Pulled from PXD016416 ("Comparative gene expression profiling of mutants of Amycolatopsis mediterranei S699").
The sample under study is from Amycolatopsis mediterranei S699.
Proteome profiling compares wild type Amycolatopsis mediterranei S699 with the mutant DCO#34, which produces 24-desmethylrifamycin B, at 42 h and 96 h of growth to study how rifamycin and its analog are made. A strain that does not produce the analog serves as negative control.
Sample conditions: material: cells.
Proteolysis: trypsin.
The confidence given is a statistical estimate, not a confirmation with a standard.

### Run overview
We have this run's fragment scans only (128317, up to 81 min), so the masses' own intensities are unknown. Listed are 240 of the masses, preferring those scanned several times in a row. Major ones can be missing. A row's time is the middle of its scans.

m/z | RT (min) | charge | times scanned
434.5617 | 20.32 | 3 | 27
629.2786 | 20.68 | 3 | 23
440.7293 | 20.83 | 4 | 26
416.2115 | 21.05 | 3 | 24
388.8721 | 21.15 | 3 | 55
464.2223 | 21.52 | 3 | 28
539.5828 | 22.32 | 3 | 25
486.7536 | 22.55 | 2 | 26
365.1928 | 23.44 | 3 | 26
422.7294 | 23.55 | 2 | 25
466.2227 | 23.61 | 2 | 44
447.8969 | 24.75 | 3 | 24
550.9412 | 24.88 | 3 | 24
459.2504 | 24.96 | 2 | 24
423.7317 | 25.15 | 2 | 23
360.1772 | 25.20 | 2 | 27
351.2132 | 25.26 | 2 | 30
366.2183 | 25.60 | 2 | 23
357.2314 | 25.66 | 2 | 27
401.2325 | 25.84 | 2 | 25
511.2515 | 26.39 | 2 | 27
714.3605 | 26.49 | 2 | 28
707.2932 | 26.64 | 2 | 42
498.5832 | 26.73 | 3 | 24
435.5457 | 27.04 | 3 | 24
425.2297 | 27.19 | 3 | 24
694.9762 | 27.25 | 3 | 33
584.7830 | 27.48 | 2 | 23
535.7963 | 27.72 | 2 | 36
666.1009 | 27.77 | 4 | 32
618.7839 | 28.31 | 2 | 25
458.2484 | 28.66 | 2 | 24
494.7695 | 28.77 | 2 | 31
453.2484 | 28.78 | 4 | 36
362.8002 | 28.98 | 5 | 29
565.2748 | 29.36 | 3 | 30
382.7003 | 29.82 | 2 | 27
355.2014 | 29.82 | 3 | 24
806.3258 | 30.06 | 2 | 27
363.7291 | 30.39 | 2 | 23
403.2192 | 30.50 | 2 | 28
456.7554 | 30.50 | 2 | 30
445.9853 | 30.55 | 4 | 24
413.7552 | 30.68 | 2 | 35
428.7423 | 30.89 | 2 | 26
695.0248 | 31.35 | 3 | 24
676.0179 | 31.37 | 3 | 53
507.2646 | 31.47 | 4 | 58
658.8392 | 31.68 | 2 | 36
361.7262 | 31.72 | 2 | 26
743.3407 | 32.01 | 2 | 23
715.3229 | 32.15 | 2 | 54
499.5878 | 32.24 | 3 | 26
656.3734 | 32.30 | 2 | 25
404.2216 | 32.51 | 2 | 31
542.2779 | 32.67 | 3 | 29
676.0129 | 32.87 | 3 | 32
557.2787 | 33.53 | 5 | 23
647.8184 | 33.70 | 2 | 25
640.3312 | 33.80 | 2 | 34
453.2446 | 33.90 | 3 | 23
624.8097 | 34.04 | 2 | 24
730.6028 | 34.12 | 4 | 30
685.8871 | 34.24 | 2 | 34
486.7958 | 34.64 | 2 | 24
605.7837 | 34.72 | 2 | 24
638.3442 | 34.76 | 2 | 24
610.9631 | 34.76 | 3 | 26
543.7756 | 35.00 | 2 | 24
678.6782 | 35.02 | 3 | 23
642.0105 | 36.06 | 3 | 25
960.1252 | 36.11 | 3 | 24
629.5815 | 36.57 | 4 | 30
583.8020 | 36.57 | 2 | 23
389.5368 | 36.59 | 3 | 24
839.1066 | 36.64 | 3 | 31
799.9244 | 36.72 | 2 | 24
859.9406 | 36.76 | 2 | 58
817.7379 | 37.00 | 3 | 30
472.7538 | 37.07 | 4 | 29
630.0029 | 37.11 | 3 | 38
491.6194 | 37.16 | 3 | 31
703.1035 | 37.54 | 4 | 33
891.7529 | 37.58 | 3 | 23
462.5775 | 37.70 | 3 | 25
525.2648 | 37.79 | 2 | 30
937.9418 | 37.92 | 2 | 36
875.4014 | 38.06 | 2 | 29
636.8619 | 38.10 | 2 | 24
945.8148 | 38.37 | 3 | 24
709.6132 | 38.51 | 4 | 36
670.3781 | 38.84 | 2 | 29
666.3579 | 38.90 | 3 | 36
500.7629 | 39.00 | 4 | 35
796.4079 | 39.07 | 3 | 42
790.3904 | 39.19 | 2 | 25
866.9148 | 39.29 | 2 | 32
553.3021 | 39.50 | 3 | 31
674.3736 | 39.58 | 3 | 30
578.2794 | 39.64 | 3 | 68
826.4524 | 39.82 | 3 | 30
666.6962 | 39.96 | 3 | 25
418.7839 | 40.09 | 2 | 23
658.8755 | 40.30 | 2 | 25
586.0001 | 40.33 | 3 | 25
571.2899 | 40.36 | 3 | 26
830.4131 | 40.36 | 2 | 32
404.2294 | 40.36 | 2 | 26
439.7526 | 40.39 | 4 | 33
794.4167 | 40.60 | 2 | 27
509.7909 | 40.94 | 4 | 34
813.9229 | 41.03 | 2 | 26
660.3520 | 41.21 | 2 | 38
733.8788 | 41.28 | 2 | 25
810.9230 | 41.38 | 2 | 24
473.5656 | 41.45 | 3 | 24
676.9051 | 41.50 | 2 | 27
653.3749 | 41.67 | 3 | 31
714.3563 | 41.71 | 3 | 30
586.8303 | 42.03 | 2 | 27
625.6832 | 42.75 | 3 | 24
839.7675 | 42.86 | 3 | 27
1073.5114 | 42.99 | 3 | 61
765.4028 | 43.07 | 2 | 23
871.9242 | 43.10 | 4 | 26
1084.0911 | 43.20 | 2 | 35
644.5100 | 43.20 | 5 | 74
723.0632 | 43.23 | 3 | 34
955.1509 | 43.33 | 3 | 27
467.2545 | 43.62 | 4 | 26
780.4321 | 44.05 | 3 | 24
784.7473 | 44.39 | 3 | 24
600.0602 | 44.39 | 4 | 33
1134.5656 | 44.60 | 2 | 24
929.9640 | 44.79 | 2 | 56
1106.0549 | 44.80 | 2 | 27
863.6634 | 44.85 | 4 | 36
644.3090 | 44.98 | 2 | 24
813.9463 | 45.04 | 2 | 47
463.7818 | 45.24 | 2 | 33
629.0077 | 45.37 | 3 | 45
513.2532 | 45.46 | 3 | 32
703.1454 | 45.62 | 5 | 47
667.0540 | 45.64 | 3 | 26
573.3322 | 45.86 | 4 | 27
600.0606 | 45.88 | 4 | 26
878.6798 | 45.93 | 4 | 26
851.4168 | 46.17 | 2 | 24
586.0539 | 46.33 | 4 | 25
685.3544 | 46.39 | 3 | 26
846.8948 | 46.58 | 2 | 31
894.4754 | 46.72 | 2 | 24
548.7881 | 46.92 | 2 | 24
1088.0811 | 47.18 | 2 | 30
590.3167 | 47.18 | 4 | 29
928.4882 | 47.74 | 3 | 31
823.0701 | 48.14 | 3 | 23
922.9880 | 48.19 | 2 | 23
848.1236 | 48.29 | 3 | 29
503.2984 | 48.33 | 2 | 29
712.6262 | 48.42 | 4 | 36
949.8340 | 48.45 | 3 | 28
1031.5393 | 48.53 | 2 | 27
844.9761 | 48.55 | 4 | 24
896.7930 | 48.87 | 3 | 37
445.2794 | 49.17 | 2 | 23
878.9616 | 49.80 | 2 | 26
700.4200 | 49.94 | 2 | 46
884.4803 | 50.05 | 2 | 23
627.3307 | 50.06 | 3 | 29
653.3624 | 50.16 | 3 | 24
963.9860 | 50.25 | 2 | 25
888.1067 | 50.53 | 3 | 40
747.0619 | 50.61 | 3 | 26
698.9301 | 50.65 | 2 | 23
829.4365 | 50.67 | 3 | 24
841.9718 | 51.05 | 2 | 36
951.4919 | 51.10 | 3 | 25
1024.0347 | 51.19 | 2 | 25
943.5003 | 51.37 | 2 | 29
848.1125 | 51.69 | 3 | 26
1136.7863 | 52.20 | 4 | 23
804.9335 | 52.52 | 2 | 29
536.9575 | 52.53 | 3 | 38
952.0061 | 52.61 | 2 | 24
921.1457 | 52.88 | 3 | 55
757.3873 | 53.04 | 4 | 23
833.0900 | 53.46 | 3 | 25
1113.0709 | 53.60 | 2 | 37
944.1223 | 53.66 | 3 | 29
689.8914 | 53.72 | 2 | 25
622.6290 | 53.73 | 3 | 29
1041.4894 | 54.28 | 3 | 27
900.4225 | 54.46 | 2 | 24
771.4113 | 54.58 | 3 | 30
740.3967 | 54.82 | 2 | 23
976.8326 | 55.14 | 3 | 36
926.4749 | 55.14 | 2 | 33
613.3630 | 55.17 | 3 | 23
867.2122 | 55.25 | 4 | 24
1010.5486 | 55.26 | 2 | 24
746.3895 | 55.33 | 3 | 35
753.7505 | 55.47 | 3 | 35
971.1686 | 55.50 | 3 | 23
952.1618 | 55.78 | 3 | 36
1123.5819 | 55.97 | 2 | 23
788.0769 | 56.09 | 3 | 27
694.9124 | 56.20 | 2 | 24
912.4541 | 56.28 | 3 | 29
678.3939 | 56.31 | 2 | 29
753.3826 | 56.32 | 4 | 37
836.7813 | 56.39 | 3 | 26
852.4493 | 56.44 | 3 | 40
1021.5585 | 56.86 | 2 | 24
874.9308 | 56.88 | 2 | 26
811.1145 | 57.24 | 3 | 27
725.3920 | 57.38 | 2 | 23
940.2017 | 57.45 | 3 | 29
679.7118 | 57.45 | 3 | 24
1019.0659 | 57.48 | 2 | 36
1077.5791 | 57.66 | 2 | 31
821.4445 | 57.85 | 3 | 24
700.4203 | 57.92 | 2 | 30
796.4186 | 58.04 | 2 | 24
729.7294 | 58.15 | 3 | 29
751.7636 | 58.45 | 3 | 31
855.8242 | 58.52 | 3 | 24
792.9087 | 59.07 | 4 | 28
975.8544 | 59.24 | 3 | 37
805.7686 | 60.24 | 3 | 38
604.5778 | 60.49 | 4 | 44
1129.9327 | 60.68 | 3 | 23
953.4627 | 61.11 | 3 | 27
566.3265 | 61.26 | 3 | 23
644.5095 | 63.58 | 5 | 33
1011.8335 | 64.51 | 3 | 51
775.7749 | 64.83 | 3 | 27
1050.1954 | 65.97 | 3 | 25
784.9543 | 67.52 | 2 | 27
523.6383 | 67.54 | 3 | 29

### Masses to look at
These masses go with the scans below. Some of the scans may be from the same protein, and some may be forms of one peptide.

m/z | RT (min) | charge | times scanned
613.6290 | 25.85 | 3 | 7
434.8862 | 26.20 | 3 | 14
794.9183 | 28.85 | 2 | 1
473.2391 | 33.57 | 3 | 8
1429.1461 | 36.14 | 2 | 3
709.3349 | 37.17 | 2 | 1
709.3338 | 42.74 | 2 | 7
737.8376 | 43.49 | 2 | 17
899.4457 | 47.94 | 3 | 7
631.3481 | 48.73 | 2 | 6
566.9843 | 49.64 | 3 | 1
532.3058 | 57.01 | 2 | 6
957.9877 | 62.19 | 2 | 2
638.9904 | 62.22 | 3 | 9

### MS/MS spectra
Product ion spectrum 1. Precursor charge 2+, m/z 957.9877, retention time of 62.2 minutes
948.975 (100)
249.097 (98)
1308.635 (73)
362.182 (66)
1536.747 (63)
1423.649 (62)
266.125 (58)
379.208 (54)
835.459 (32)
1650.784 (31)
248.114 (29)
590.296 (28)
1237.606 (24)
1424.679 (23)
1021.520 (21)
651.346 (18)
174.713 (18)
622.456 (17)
Proposed sequence: QHLLDATDADALAEYIR
Certainty: highly likely
Ion assignments:
b2-H2O	248.114
b2-NH3	249.097
b2	266.125
b3-NH3	362.182
b3	379.208
b5-NH3	590.296
y5	651.346
y7	835.459
parent-H2O^2	948.975
y9	1021.520
y11	1237.606
y12	1308.635
y13	1423.649
y14	1536.747

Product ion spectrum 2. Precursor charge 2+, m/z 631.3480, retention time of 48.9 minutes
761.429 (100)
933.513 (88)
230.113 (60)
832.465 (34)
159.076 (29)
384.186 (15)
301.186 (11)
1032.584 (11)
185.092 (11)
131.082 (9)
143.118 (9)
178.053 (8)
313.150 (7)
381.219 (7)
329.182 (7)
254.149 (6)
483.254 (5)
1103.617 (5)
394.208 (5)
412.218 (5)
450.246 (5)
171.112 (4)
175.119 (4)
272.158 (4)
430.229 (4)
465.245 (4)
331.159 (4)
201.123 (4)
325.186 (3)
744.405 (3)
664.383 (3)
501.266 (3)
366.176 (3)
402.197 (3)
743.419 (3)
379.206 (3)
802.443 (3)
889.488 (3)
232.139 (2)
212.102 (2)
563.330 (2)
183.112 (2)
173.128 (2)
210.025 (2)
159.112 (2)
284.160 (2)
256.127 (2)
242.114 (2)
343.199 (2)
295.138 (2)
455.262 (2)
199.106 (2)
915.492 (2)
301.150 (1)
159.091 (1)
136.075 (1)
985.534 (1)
Proposed sequence: SAAVTAPTLAFGR
Certainty: almost certain
Ion assignments:
a2	131.082
internal AV-CO	143.118
b2	159.076
internal AV	171.112
internal VT-CO	173.128
y1	175.119
internal VT-H2O	183.112
internal PT	199.106
internal VT	201.123
b3-H2O	212.102
b3	230.113
y2	232.139
internal AVT-H2O	254.149
internal AVT	272.158
a4	301.186
b4	329.182
internal AAVT	343.199
y3	379.206
y7^2	381.219
b5-H2O	412.218
b5	430.229
y4	450.246
b6-H2O	483.254
b6	501.266
y5	563.330
y6	664.383
y7-H2O	743.419
y7-NH3	744.405
y7	761.429
y8	832.465
y9	933.513
y10	1032.584
y11	1103.617

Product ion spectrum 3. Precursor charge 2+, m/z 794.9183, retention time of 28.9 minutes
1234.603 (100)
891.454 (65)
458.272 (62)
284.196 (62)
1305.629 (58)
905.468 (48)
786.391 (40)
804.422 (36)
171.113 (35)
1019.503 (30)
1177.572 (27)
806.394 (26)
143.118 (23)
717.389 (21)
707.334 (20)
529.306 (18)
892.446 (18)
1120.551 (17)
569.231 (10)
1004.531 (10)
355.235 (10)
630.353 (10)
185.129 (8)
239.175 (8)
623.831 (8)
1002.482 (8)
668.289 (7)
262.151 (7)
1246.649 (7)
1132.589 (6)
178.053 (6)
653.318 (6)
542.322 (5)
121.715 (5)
Proposed sequence: AVIAGGTQSSSTAPVSR
Certainty: almost certain
Ion assignments:
a2	143.118
b2	171.113
internal IA	185.129
y2	262.151
b3	284.196
b4	355.235
y4	458.272
y5	529.306
y6	630.353
y14^2	653.318
y7	717.389
parent-NH3^2	786.391
y8	804.422
y9	891.454
y10-NH3	1002.482
y10	1019.503
y11	1120.551
y12	1177.572
y13	1234.603
y14	1305.629
Apparently also in the isolation window: QSGANQVVVSSETAGR, charge 2, m/z 795.40; its peaks: y7 707.334, y8 806.394, y9 905.468, y10 1004.531, y11 1132.589

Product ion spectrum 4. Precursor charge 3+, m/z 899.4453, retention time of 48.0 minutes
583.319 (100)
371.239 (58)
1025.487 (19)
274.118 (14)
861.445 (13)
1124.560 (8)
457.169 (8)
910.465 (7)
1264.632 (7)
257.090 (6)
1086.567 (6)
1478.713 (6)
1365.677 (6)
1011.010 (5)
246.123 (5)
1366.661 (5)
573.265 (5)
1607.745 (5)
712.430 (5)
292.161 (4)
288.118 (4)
Proposed sequence: unidentified

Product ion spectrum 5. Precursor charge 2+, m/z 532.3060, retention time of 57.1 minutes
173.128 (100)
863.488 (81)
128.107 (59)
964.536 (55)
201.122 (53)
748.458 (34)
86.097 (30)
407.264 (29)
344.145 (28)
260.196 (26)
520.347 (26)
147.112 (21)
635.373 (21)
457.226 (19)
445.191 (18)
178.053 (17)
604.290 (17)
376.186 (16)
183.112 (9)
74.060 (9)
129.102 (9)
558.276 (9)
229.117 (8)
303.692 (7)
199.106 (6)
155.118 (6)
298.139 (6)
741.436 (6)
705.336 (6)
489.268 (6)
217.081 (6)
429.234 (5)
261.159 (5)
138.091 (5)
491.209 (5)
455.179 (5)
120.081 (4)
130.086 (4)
Proposed sequence: VTDLDLFLK
Certainty: almost certain
Ion assignments:
Imm-T	74.060
Imm-L/I	86.097
Imm-F	120.081
y1-H2O	129.102
y1-NH3	130.086
y1	147.112
a2	173.128
b2-H2O	183.112
b2	201.122
internal TD	217.081
internal DL	229.117
y2	260.196
internal LF	261.159
b3-H2O	298.139
internal DLD	344.145
internal DLF	376.186
y3	407.264
b4	429.234
internal TDLD	445.191
internal DLDL	457.226
internal LDLF	489.268
y4	520.347
y5	635.373
y6	748.458
y7	863.488
y8	964.536

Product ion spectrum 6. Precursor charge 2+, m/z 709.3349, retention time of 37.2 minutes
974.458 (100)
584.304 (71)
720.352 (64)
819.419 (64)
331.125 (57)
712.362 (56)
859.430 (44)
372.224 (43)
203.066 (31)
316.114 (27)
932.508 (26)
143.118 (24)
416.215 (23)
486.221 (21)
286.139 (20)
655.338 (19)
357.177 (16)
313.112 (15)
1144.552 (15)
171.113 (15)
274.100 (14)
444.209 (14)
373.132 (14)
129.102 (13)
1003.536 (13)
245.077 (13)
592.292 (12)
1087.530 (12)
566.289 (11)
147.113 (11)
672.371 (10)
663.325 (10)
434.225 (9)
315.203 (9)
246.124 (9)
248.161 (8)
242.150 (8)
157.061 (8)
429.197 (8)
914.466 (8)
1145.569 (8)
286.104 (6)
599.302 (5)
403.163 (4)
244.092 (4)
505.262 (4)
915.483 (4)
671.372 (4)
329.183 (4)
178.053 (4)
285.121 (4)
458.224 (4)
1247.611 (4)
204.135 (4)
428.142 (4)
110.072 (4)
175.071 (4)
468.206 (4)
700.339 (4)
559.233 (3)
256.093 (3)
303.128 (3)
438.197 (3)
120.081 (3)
Proposed sequence: SDAGIDFGAPDGPAK
Certainty: almost certain
Ion assignments:
Imm-F	120.081
y1-H2O	129.102
internal GI-CO	143.118
y1	147.113
internal GI	171.113
a2	175.071
b2	203.066
internal AGI	242.150
internal DAG	244.092
b3-H2O	256.093
b3	274.100
internal GID	286.139
a4	303.128
b4-H2O	313.112
y3	315.203
b4	331.125
internal DAGI	357.177
y4	372.224
a5	416.215
internal PDGPA	438.197
b5	444.209
b6	559.233
y6-H2O	566.289
y6	584.304
y13-H2O^2	599.302
y7	655.338
y8	712.362
y9	859.430
y10	974.458
y11	1087.530
y12	1144.552

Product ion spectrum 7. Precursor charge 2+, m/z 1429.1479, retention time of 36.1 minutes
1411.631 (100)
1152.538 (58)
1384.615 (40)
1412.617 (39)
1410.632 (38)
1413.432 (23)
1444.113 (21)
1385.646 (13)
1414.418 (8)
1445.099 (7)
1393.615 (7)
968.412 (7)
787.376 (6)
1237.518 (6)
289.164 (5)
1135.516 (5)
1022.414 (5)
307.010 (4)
Proposed sequence: no confident match

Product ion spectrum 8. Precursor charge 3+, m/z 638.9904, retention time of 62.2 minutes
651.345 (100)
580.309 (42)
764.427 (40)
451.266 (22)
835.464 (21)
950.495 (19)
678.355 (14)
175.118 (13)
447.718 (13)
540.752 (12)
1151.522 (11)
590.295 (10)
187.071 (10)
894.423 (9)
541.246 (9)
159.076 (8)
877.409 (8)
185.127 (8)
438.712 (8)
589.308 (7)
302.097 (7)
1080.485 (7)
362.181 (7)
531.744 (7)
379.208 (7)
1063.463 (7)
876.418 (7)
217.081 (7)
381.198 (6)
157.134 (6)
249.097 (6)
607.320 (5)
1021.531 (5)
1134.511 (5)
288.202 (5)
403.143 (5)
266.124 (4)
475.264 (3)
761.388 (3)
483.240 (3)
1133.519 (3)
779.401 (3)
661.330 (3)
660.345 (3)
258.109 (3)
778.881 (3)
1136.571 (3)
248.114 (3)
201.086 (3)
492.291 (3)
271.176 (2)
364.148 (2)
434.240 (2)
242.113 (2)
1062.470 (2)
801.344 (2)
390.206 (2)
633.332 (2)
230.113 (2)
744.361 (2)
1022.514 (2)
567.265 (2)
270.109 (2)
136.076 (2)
The same neutral mass as scan 1, in a different charge state and at about the same time. The peaks in common include scan 1's b2, b3, y5, y7 and y9.
Proposed sequence: QHLLDATDADALAEYIR
Certainty: almost certain
Ion assignments:
Imm-Y	136.076
internal AL-CO	157.134
internal DA-CO	159.076
y1	175.118
internal AL	185.127
internal DA	187.071
internal AE	201.086
internal TD	217.081
b2-H2O	248.114
b2-NH3	249.097
internal ADA	258.109
b2	266.124
y2-NH3	271.176
y2	288.202
internal DAD	302.097
b3-NH3	362.181
internal AEY	364.148
b3	379.208
b7-H2O^2	381.198
b7^2	390.206
internal DATD	403.143
y3-NH3	434.240
b8-H2O^2	438.712
b8^2	447.718
y3	451.266
b4-NH3	475.264
b9^2	483.240
b4	492.291
b10-H2O^2	531.744
b10^2	540.752
b11-H2O^2	567.265
y4	580.309
b5-H2O	589.308
b5-NH3	590.295
b5	607.320
y5-H2O	633.332
y5	651.345
b6-H2O	660.345
b6-NH3	661.330
b6	678.355
b7-H2O	761.388
y6	764.427
b7	779.401
y7	835.464
b8-H2O	876.418
b8-NH3	877.409
b8	894.423
y8	950.495
y9	1021.531
b10-H2O	1062.470
b10-NH3	1063.463
b10	1080.485
b11-H2O	1133.519
b11-NH3	1134.511
b11	1151.522

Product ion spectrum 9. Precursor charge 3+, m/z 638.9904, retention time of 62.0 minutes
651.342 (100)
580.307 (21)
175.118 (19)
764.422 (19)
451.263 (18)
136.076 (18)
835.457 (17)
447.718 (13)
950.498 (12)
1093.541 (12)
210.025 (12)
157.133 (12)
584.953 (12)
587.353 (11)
Same precursor as scan 8 and at about the same time. Recurring here: that scan's b8^2, y1, y3, y4, y5, y6, y7 and y8.
Proposed sequence: QHLLDATDADALAEYIR
Certainty: almost certain
Ion assignments:
Imm-Y	136.076
y1	175.118
b8^2	447.718
y3	451.263
y4	580.307
y5	651.342
y6	764.422
y7	835.457
y8	950.498

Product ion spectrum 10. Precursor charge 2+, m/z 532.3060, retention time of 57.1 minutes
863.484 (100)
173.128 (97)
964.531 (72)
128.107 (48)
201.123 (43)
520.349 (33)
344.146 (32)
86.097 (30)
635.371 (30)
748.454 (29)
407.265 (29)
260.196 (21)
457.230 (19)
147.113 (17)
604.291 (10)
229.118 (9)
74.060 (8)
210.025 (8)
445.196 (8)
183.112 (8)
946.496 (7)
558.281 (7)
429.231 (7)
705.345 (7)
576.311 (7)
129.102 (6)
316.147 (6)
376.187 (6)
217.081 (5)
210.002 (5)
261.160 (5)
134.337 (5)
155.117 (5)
Same precursor as scan 5 and at about the same time. Recurring here: that scan's y1, y2, y3, y4, y5, y6, y7 and y8.
Proposed sequence: VTDLDLFLK
Certainty: almost certain
Ion assignments:
Imm-T	74.060
Imm-L/I	86.097
y1-H2O	129.102
y1	147.113
a2	173.128
b2-H2O	183.112
b2	201.123
internal TD	217.081
internal DL	229.118
y2	260.196
internal LF	261.160
b3	316.147
internal DLD	344.146
internal DLF	376.187
y3	407.265
b4	429.231
internal DLDL	457.230
y4	520.349
y5	635.371
y6	748.454
y7	863.484
y8	964.531

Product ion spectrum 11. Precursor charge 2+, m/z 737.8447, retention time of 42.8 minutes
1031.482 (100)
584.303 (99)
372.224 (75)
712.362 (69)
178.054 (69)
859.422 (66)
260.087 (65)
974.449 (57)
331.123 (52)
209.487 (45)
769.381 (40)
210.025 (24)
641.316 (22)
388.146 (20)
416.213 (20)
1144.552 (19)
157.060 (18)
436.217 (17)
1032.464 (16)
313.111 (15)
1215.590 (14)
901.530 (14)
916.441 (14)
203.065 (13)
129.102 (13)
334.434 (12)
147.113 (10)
Against scan 6, the neutral mass is about 57.02 Da heavier. Shared peaks include scan 6's y1, y4, y6, y8, y9, y10 and y12. Moved by the same mass: that scan's b2 to 260.087, b3 to 331.123, b4 to 388.146.
Proposed sequence: SD(cam)AGIDFGAPDGPAK
Certainty: about even
Other contenders: (cam)-SDAGIDFGAPDGPAK (less likely)
Same sequence; the site is what is uncertain.
Ion assignments for the first candidate:
y1-H2O	129.102
y1	147.113
b2	260.087
b3-H2O	313.111
b3	331.123
y4	372.224
b4	388.146
y6	584.303
y8	712.362
y9	859.422
y10	974.449
y12	1144.552
y13	1215.590

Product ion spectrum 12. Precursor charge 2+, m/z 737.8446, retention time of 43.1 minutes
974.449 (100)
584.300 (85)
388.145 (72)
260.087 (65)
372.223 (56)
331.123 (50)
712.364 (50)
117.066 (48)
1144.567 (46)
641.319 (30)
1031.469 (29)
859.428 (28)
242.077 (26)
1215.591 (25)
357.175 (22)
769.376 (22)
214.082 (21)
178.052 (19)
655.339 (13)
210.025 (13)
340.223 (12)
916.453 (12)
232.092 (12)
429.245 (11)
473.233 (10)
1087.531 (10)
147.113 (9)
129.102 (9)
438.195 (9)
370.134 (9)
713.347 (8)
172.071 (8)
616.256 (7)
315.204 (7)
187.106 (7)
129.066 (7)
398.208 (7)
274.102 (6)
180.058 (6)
Relative to scan 6, this peptide measures about 57.02 Da heavier. Shared peaks include that scan's y4, y6, y7, y8, y9, y10, y11 and y12. Moved by the same mass: scan 6's b2 to 260.087, b3 to 331.123, b4 to 388.145, b6 to 616.256.
Proposed sequence: (cam)-SDAGIDFGAPDGPAK
Certainty: about even
Other contenders: SD(cam)AGIDFGAPDGPAK (less likely)
Same sequence; the site is what is uncertain.
Ion assignments for the first candidate:
a1	117.066
internal AG	129.066
y1-H2O	129.102
y1	147.113
a2	232.092
b2-H2O	242.077
b2	260.087
y3	315.204
b3	331.123
internal DAGI	357.175
b4-H2O	370.134
y4	372.223
b4	388.145
internal PDGPA	438.195
y6	584.300
b6	616.256
y7	655.339
y8	712.364
y9	859.428
y10	974.449
y11	1087.531
y12	1144.567
y13	1215.591

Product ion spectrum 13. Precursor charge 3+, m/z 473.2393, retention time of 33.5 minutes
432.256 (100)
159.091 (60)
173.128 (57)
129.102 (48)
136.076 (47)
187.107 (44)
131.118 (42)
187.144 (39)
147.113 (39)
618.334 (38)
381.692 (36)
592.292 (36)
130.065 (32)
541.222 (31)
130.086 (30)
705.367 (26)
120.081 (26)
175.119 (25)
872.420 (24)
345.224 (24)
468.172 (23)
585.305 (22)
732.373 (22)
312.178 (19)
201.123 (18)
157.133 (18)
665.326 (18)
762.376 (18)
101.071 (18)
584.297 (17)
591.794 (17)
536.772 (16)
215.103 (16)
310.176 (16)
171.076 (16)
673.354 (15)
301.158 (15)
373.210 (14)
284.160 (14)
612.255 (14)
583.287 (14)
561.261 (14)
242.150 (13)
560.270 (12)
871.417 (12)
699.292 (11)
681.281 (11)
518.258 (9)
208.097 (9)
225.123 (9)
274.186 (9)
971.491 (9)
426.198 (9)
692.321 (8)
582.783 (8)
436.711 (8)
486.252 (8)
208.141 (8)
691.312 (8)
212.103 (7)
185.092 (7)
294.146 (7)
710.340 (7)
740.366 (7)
Proposed sequence: not identified

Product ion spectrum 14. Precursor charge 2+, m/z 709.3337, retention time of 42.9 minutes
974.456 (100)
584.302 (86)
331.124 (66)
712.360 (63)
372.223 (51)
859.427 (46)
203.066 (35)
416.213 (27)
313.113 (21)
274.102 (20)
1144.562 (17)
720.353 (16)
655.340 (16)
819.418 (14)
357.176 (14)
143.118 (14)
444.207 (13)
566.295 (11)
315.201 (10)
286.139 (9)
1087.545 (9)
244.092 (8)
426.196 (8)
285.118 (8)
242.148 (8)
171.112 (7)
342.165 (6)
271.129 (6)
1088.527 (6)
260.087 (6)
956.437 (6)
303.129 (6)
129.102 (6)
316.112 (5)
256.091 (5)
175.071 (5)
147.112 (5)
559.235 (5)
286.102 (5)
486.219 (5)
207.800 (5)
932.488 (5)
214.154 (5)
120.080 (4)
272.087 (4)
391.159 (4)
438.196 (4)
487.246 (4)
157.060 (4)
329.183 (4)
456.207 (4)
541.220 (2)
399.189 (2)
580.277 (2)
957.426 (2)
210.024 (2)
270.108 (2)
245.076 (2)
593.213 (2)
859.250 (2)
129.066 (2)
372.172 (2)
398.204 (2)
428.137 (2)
The same precursor as scan 6, but 6 min later. Recurring here: that scan's y4, y6, y7, y8, y9, y10, y11 and y12.
Proposed sequence: SDAGIDFGAPDGPAK
Certainty: almost certain
Ion assignments:
Imm-F	120.080
internal AG	129.066
y1-H2O	129.102
internal GI-CO	143.118
y1	147.112
internal GI	171.112
a2	175.071
b2	203.066
internal AGI	242.148
internal DAG	244.092
b3-H2O	256.091
internal PDG	270.108
b3	274.102
internal GID	286.139
a4	303.129
b4-H2O	313.113
y3	315.201
b4	331.124
internal DAGI	357.176
y4	372.223
internal DFGA	391.159
a5	416.213
b5-H2O	426.196
internal PDGPA	438.196
b5	444.207
y5	487.246
b6-H2O	541.220
b6	559.235
y6-H2O	566.295
y6	584.302
y7	655.340
y8	712.360
y9	859.427
y10-H2O	956.437
y10-NH3	957.426
y10	974.456
y11	1087.545
y12	1144.562

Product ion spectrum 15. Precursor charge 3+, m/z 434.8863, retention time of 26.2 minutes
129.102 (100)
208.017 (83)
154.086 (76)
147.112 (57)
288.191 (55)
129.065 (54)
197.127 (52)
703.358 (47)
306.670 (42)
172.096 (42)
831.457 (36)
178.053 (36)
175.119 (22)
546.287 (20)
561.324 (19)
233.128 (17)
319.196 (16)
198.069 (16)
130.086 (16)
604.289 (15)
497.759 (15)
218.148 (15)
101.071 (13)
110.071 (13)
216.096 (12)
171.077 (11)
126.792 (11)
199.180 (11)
Proposed sequence: no peptide assigned

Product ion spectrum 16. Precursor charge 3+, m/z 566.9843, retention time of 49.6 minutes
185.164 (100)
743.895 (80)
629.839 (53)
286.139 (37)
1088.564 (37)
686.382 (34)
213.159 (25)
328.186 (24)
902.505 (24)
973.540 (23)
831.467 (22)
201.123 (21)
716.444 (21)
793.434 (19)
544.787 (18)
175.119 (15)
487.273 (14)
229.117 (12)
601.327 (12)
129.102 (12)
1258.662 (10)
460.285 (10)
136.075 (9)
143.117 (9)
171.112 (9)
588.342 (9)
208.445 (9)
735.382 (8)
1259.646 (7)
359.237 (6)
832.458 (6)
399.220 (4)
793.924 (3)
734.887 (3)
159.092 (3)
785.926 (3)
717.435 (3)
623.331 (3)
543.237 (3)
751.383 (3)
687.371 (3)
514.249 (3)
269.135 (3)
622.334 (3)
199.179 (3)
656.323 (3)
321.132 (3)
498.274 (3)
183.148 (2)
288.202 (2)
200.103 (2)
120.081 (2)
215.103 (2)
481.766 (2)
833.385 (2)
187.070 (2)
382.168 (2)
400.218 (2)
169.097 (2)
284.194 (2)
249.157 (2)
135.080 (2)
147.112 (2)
Proposed sequence: LVDLGLDAADKQTAIR
Certainty: almost certain
Ion assignments:
internal LG-CO	143.117
internal LG	171.112
y1	175.119
a2	185.164
internal DA	187.070
internal DL-CO	201.123
b2	213.159
internal VD	215.103
internal DL	229.117
internal LGL	284.194
internal DLG	286.139
y2	288.202
b3	328.186
y3	359.237
internal DLGL	399.220
y4	460.285
y9^2	487.273
y10^2	544.787
y5	588.342
y11^2	601.327
y12^2	629.839
y13^2	686.382
y6	716.444
y14-H2O^2	734.887
y14-NH3^2	735.382
y14^2	743.895
y15^2	793.434
y7	831.467
y8	902.505
y9	973.540
y10	1088.564
y12	1258.662

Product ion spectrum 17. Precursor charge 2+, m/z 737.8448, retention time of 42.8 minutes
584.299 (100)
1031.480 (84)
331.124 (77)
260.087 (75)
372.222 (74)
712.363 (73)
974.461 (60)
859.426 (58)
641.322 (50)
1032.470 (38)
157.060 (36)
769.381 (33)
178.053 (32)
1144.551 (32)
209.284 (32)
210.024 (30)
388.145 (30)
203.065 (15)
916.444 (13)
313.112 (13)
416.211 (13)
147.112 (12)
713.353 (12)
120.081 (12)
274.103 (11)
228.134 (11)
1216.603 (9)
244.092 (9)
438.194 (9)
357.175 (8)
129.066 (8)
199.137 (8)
Proposed sequence: SD(cam)AGIDFGAPDGPAK
Certainty: about even
Other contenders: (cam)-SDAGIDFGAPDGPAK (less likely); SDAGIDFGAPD(cam)GPAK (less likely)
Same sequence; the site is what is uncertain.
Ion assignments for the first candidate:
Imm-F	120.081
internal AG	129.066
y1	147.112
internal D(cam)A	244.092
b2	260.087
b3-H2O	313.112
b3	331.124
internal AGID	357.175
y4	372.222
b4	388.145
internal PDGPA	438.194
y6	584.299
y8	712.363
y9	859.426
y10	974.461
y12	1144.551

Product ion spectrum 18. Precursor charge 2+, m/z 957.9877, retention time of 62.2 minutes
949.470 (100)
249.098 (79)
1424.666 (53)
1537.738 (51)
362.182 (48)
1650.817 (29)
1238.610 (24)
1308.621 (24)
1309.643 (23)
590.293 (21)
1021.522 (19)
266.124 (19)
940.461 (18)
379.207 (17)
Same precursor as scan 1 and at about the same time. The peaks in common include scan 1's b2, b3, y9 and y12.
Proposed sequence: QHLLDATDADALAEYIR
Certainty: highly likely
Ion assignments:
b2-NH3	249.098
b2	266.124
b3-NH3	362.182
b3	379.207
b5-NH3	590.293
parent-NH3^2	949.470
y9	1021.522
y12	1308.621

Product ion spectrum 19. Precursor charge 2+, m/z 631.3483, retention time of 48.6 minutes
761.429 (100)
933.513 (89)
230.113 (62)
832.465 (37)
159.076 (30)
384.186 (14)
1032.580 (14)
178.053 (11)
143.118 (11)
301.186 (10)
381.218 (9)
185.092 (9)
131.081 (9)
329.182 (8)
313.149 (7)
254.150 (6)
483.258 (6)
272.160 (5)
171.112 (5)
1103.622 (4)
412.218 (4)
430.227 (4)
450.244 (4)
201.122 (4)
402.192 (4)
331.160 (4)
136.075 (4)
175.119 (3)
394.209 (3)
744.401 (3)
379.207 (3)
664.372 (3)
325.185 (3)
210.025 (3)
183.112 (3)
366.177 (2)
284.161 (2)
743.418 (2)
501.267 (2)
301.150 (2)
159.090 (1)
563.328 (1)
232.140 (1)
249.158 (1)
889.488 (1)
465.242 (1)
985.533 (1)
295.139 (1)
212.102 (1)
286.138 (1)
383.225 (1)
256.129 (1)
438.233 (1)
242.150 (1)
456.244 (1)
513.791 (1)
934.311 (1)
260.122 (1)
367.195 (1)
Same precursor as scan 2 and at about the same time. The peaks in common include that scan's y5, y6, y7, y7^2, y8, y9, y10 and y11.
Proposed sequence: SAAVTAPTLAFGR
Certainty: almost certain
Ion assignments:
a2	131.081
internal AV-CO	143.118
b2	159.076
internal AV	171.112
y1	175.119
internal VT-H2O	183.112
internal VT	201.122
b3-H2O	212.102
b3	230.113
y2	232.140
internal AAV	242.150
internal AVT-H2O	254.150
internal AVT	272.160
a4	301.186
b4	329.182
y3	379.207
y7^2	381.218
internal APTL	383.225
b5-H2O	412.218
b5	430.227
y4	450.244
b6-H2O	483.258
b6	501.267
y5	563.328
y6	664.372
y7-H2O	743.418
y7-NH3	744.401
y7	761.429
y8	832.465
y9	933.513
y10	1032.580
y11	1103.622

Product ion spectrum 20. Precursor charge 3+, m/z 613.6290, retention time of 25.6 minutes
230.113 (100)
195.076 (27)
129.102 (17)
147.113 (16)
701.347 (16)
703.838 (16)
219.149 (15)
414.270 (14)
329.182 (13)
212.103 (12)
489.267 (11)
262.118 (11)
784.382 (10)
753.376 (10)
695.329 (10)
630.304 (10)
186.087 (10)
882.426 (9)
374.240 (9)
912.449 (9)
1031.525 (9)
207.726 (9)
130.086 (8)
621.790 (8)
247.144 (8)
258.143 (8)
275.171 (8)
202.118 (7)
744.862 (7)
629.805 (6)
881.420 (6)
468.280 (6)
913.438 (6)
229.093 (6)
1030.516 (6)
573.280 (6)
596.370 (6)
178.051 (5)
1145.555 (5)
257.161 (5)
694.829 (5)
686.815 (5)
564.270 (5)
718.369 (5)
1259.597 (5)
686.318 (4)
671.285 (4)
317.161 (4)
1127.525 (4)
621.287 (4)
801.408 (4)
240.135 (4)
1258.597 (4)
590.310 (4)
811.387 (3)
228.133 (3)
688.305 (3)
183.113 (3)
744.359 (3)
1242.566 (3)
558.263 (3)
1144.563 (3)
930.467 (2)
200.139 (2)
Proposed sequence: no confident match

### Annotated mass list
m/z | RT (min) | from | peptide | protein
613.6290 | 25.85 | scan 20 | unknown | -
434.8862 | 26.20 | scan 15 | unknown | -
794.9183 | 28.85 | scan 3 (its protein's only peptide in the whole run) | AVIAGGTQSSSTAPVSR | Probable acetyl-CoA acetyltransferase (A0A9R0UCG4) (rests on one peptide)
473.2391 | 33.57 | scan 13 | unknown | -
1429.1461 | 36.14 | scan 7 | unknown | -
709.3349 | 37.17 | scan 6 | SDAGIDFGAPDGPAK | PTS system, fructose-specific IIA component (A0A9R0U9V6)
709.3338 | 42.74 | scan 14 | SDAGIDFGAPDGPAK | PTS system, fructose-specific IIA component (A0A9R0U9V6)
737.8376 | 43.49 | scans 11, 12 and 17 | SD(cam)AGIDFGAPDGPAK (uncertain) | PTS system, fructose-specific IIA component (A0A9R0U9V6), if the peptide is right
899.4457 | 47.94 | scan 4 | unknown | -
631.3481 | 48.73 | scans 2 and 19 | SAAVTAPTLAFGR | PTS system, fructose-specific IIA component (A0A9R0U9V6)
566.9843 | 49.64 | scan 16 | LVDLGLDAADKQTAIR | PTS system, fructose-specific IIA component (A0A9R0U9V6)
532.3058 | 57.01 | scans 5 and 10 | VTDLDLFLK | PTS system, fructose-specific IIA component (A0A9R0U9V6)
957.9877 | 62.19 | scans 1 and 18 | QHLLDATDADALAEYIR | PTS system, fructose-specific IIA component (A0A9R0U9V6)
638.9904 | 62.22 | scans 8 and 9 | QHLLDATDADALAEYIR | PTS system, fructose-specific IIA component (A0A9R0U9V6)

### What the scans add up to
- Scans 1, 2, 5, 6, 8, 9, 10, 14, 16, 18 and 19: 5 peptides of PTS system, fructose-specific IIA component (RAM_22915, A0A9R0U9V6). These scans cover residues 11-26, 38-46, 70-97 and 130-146 of its 150 residues. Scans 11, 12 and 17 may belong here too.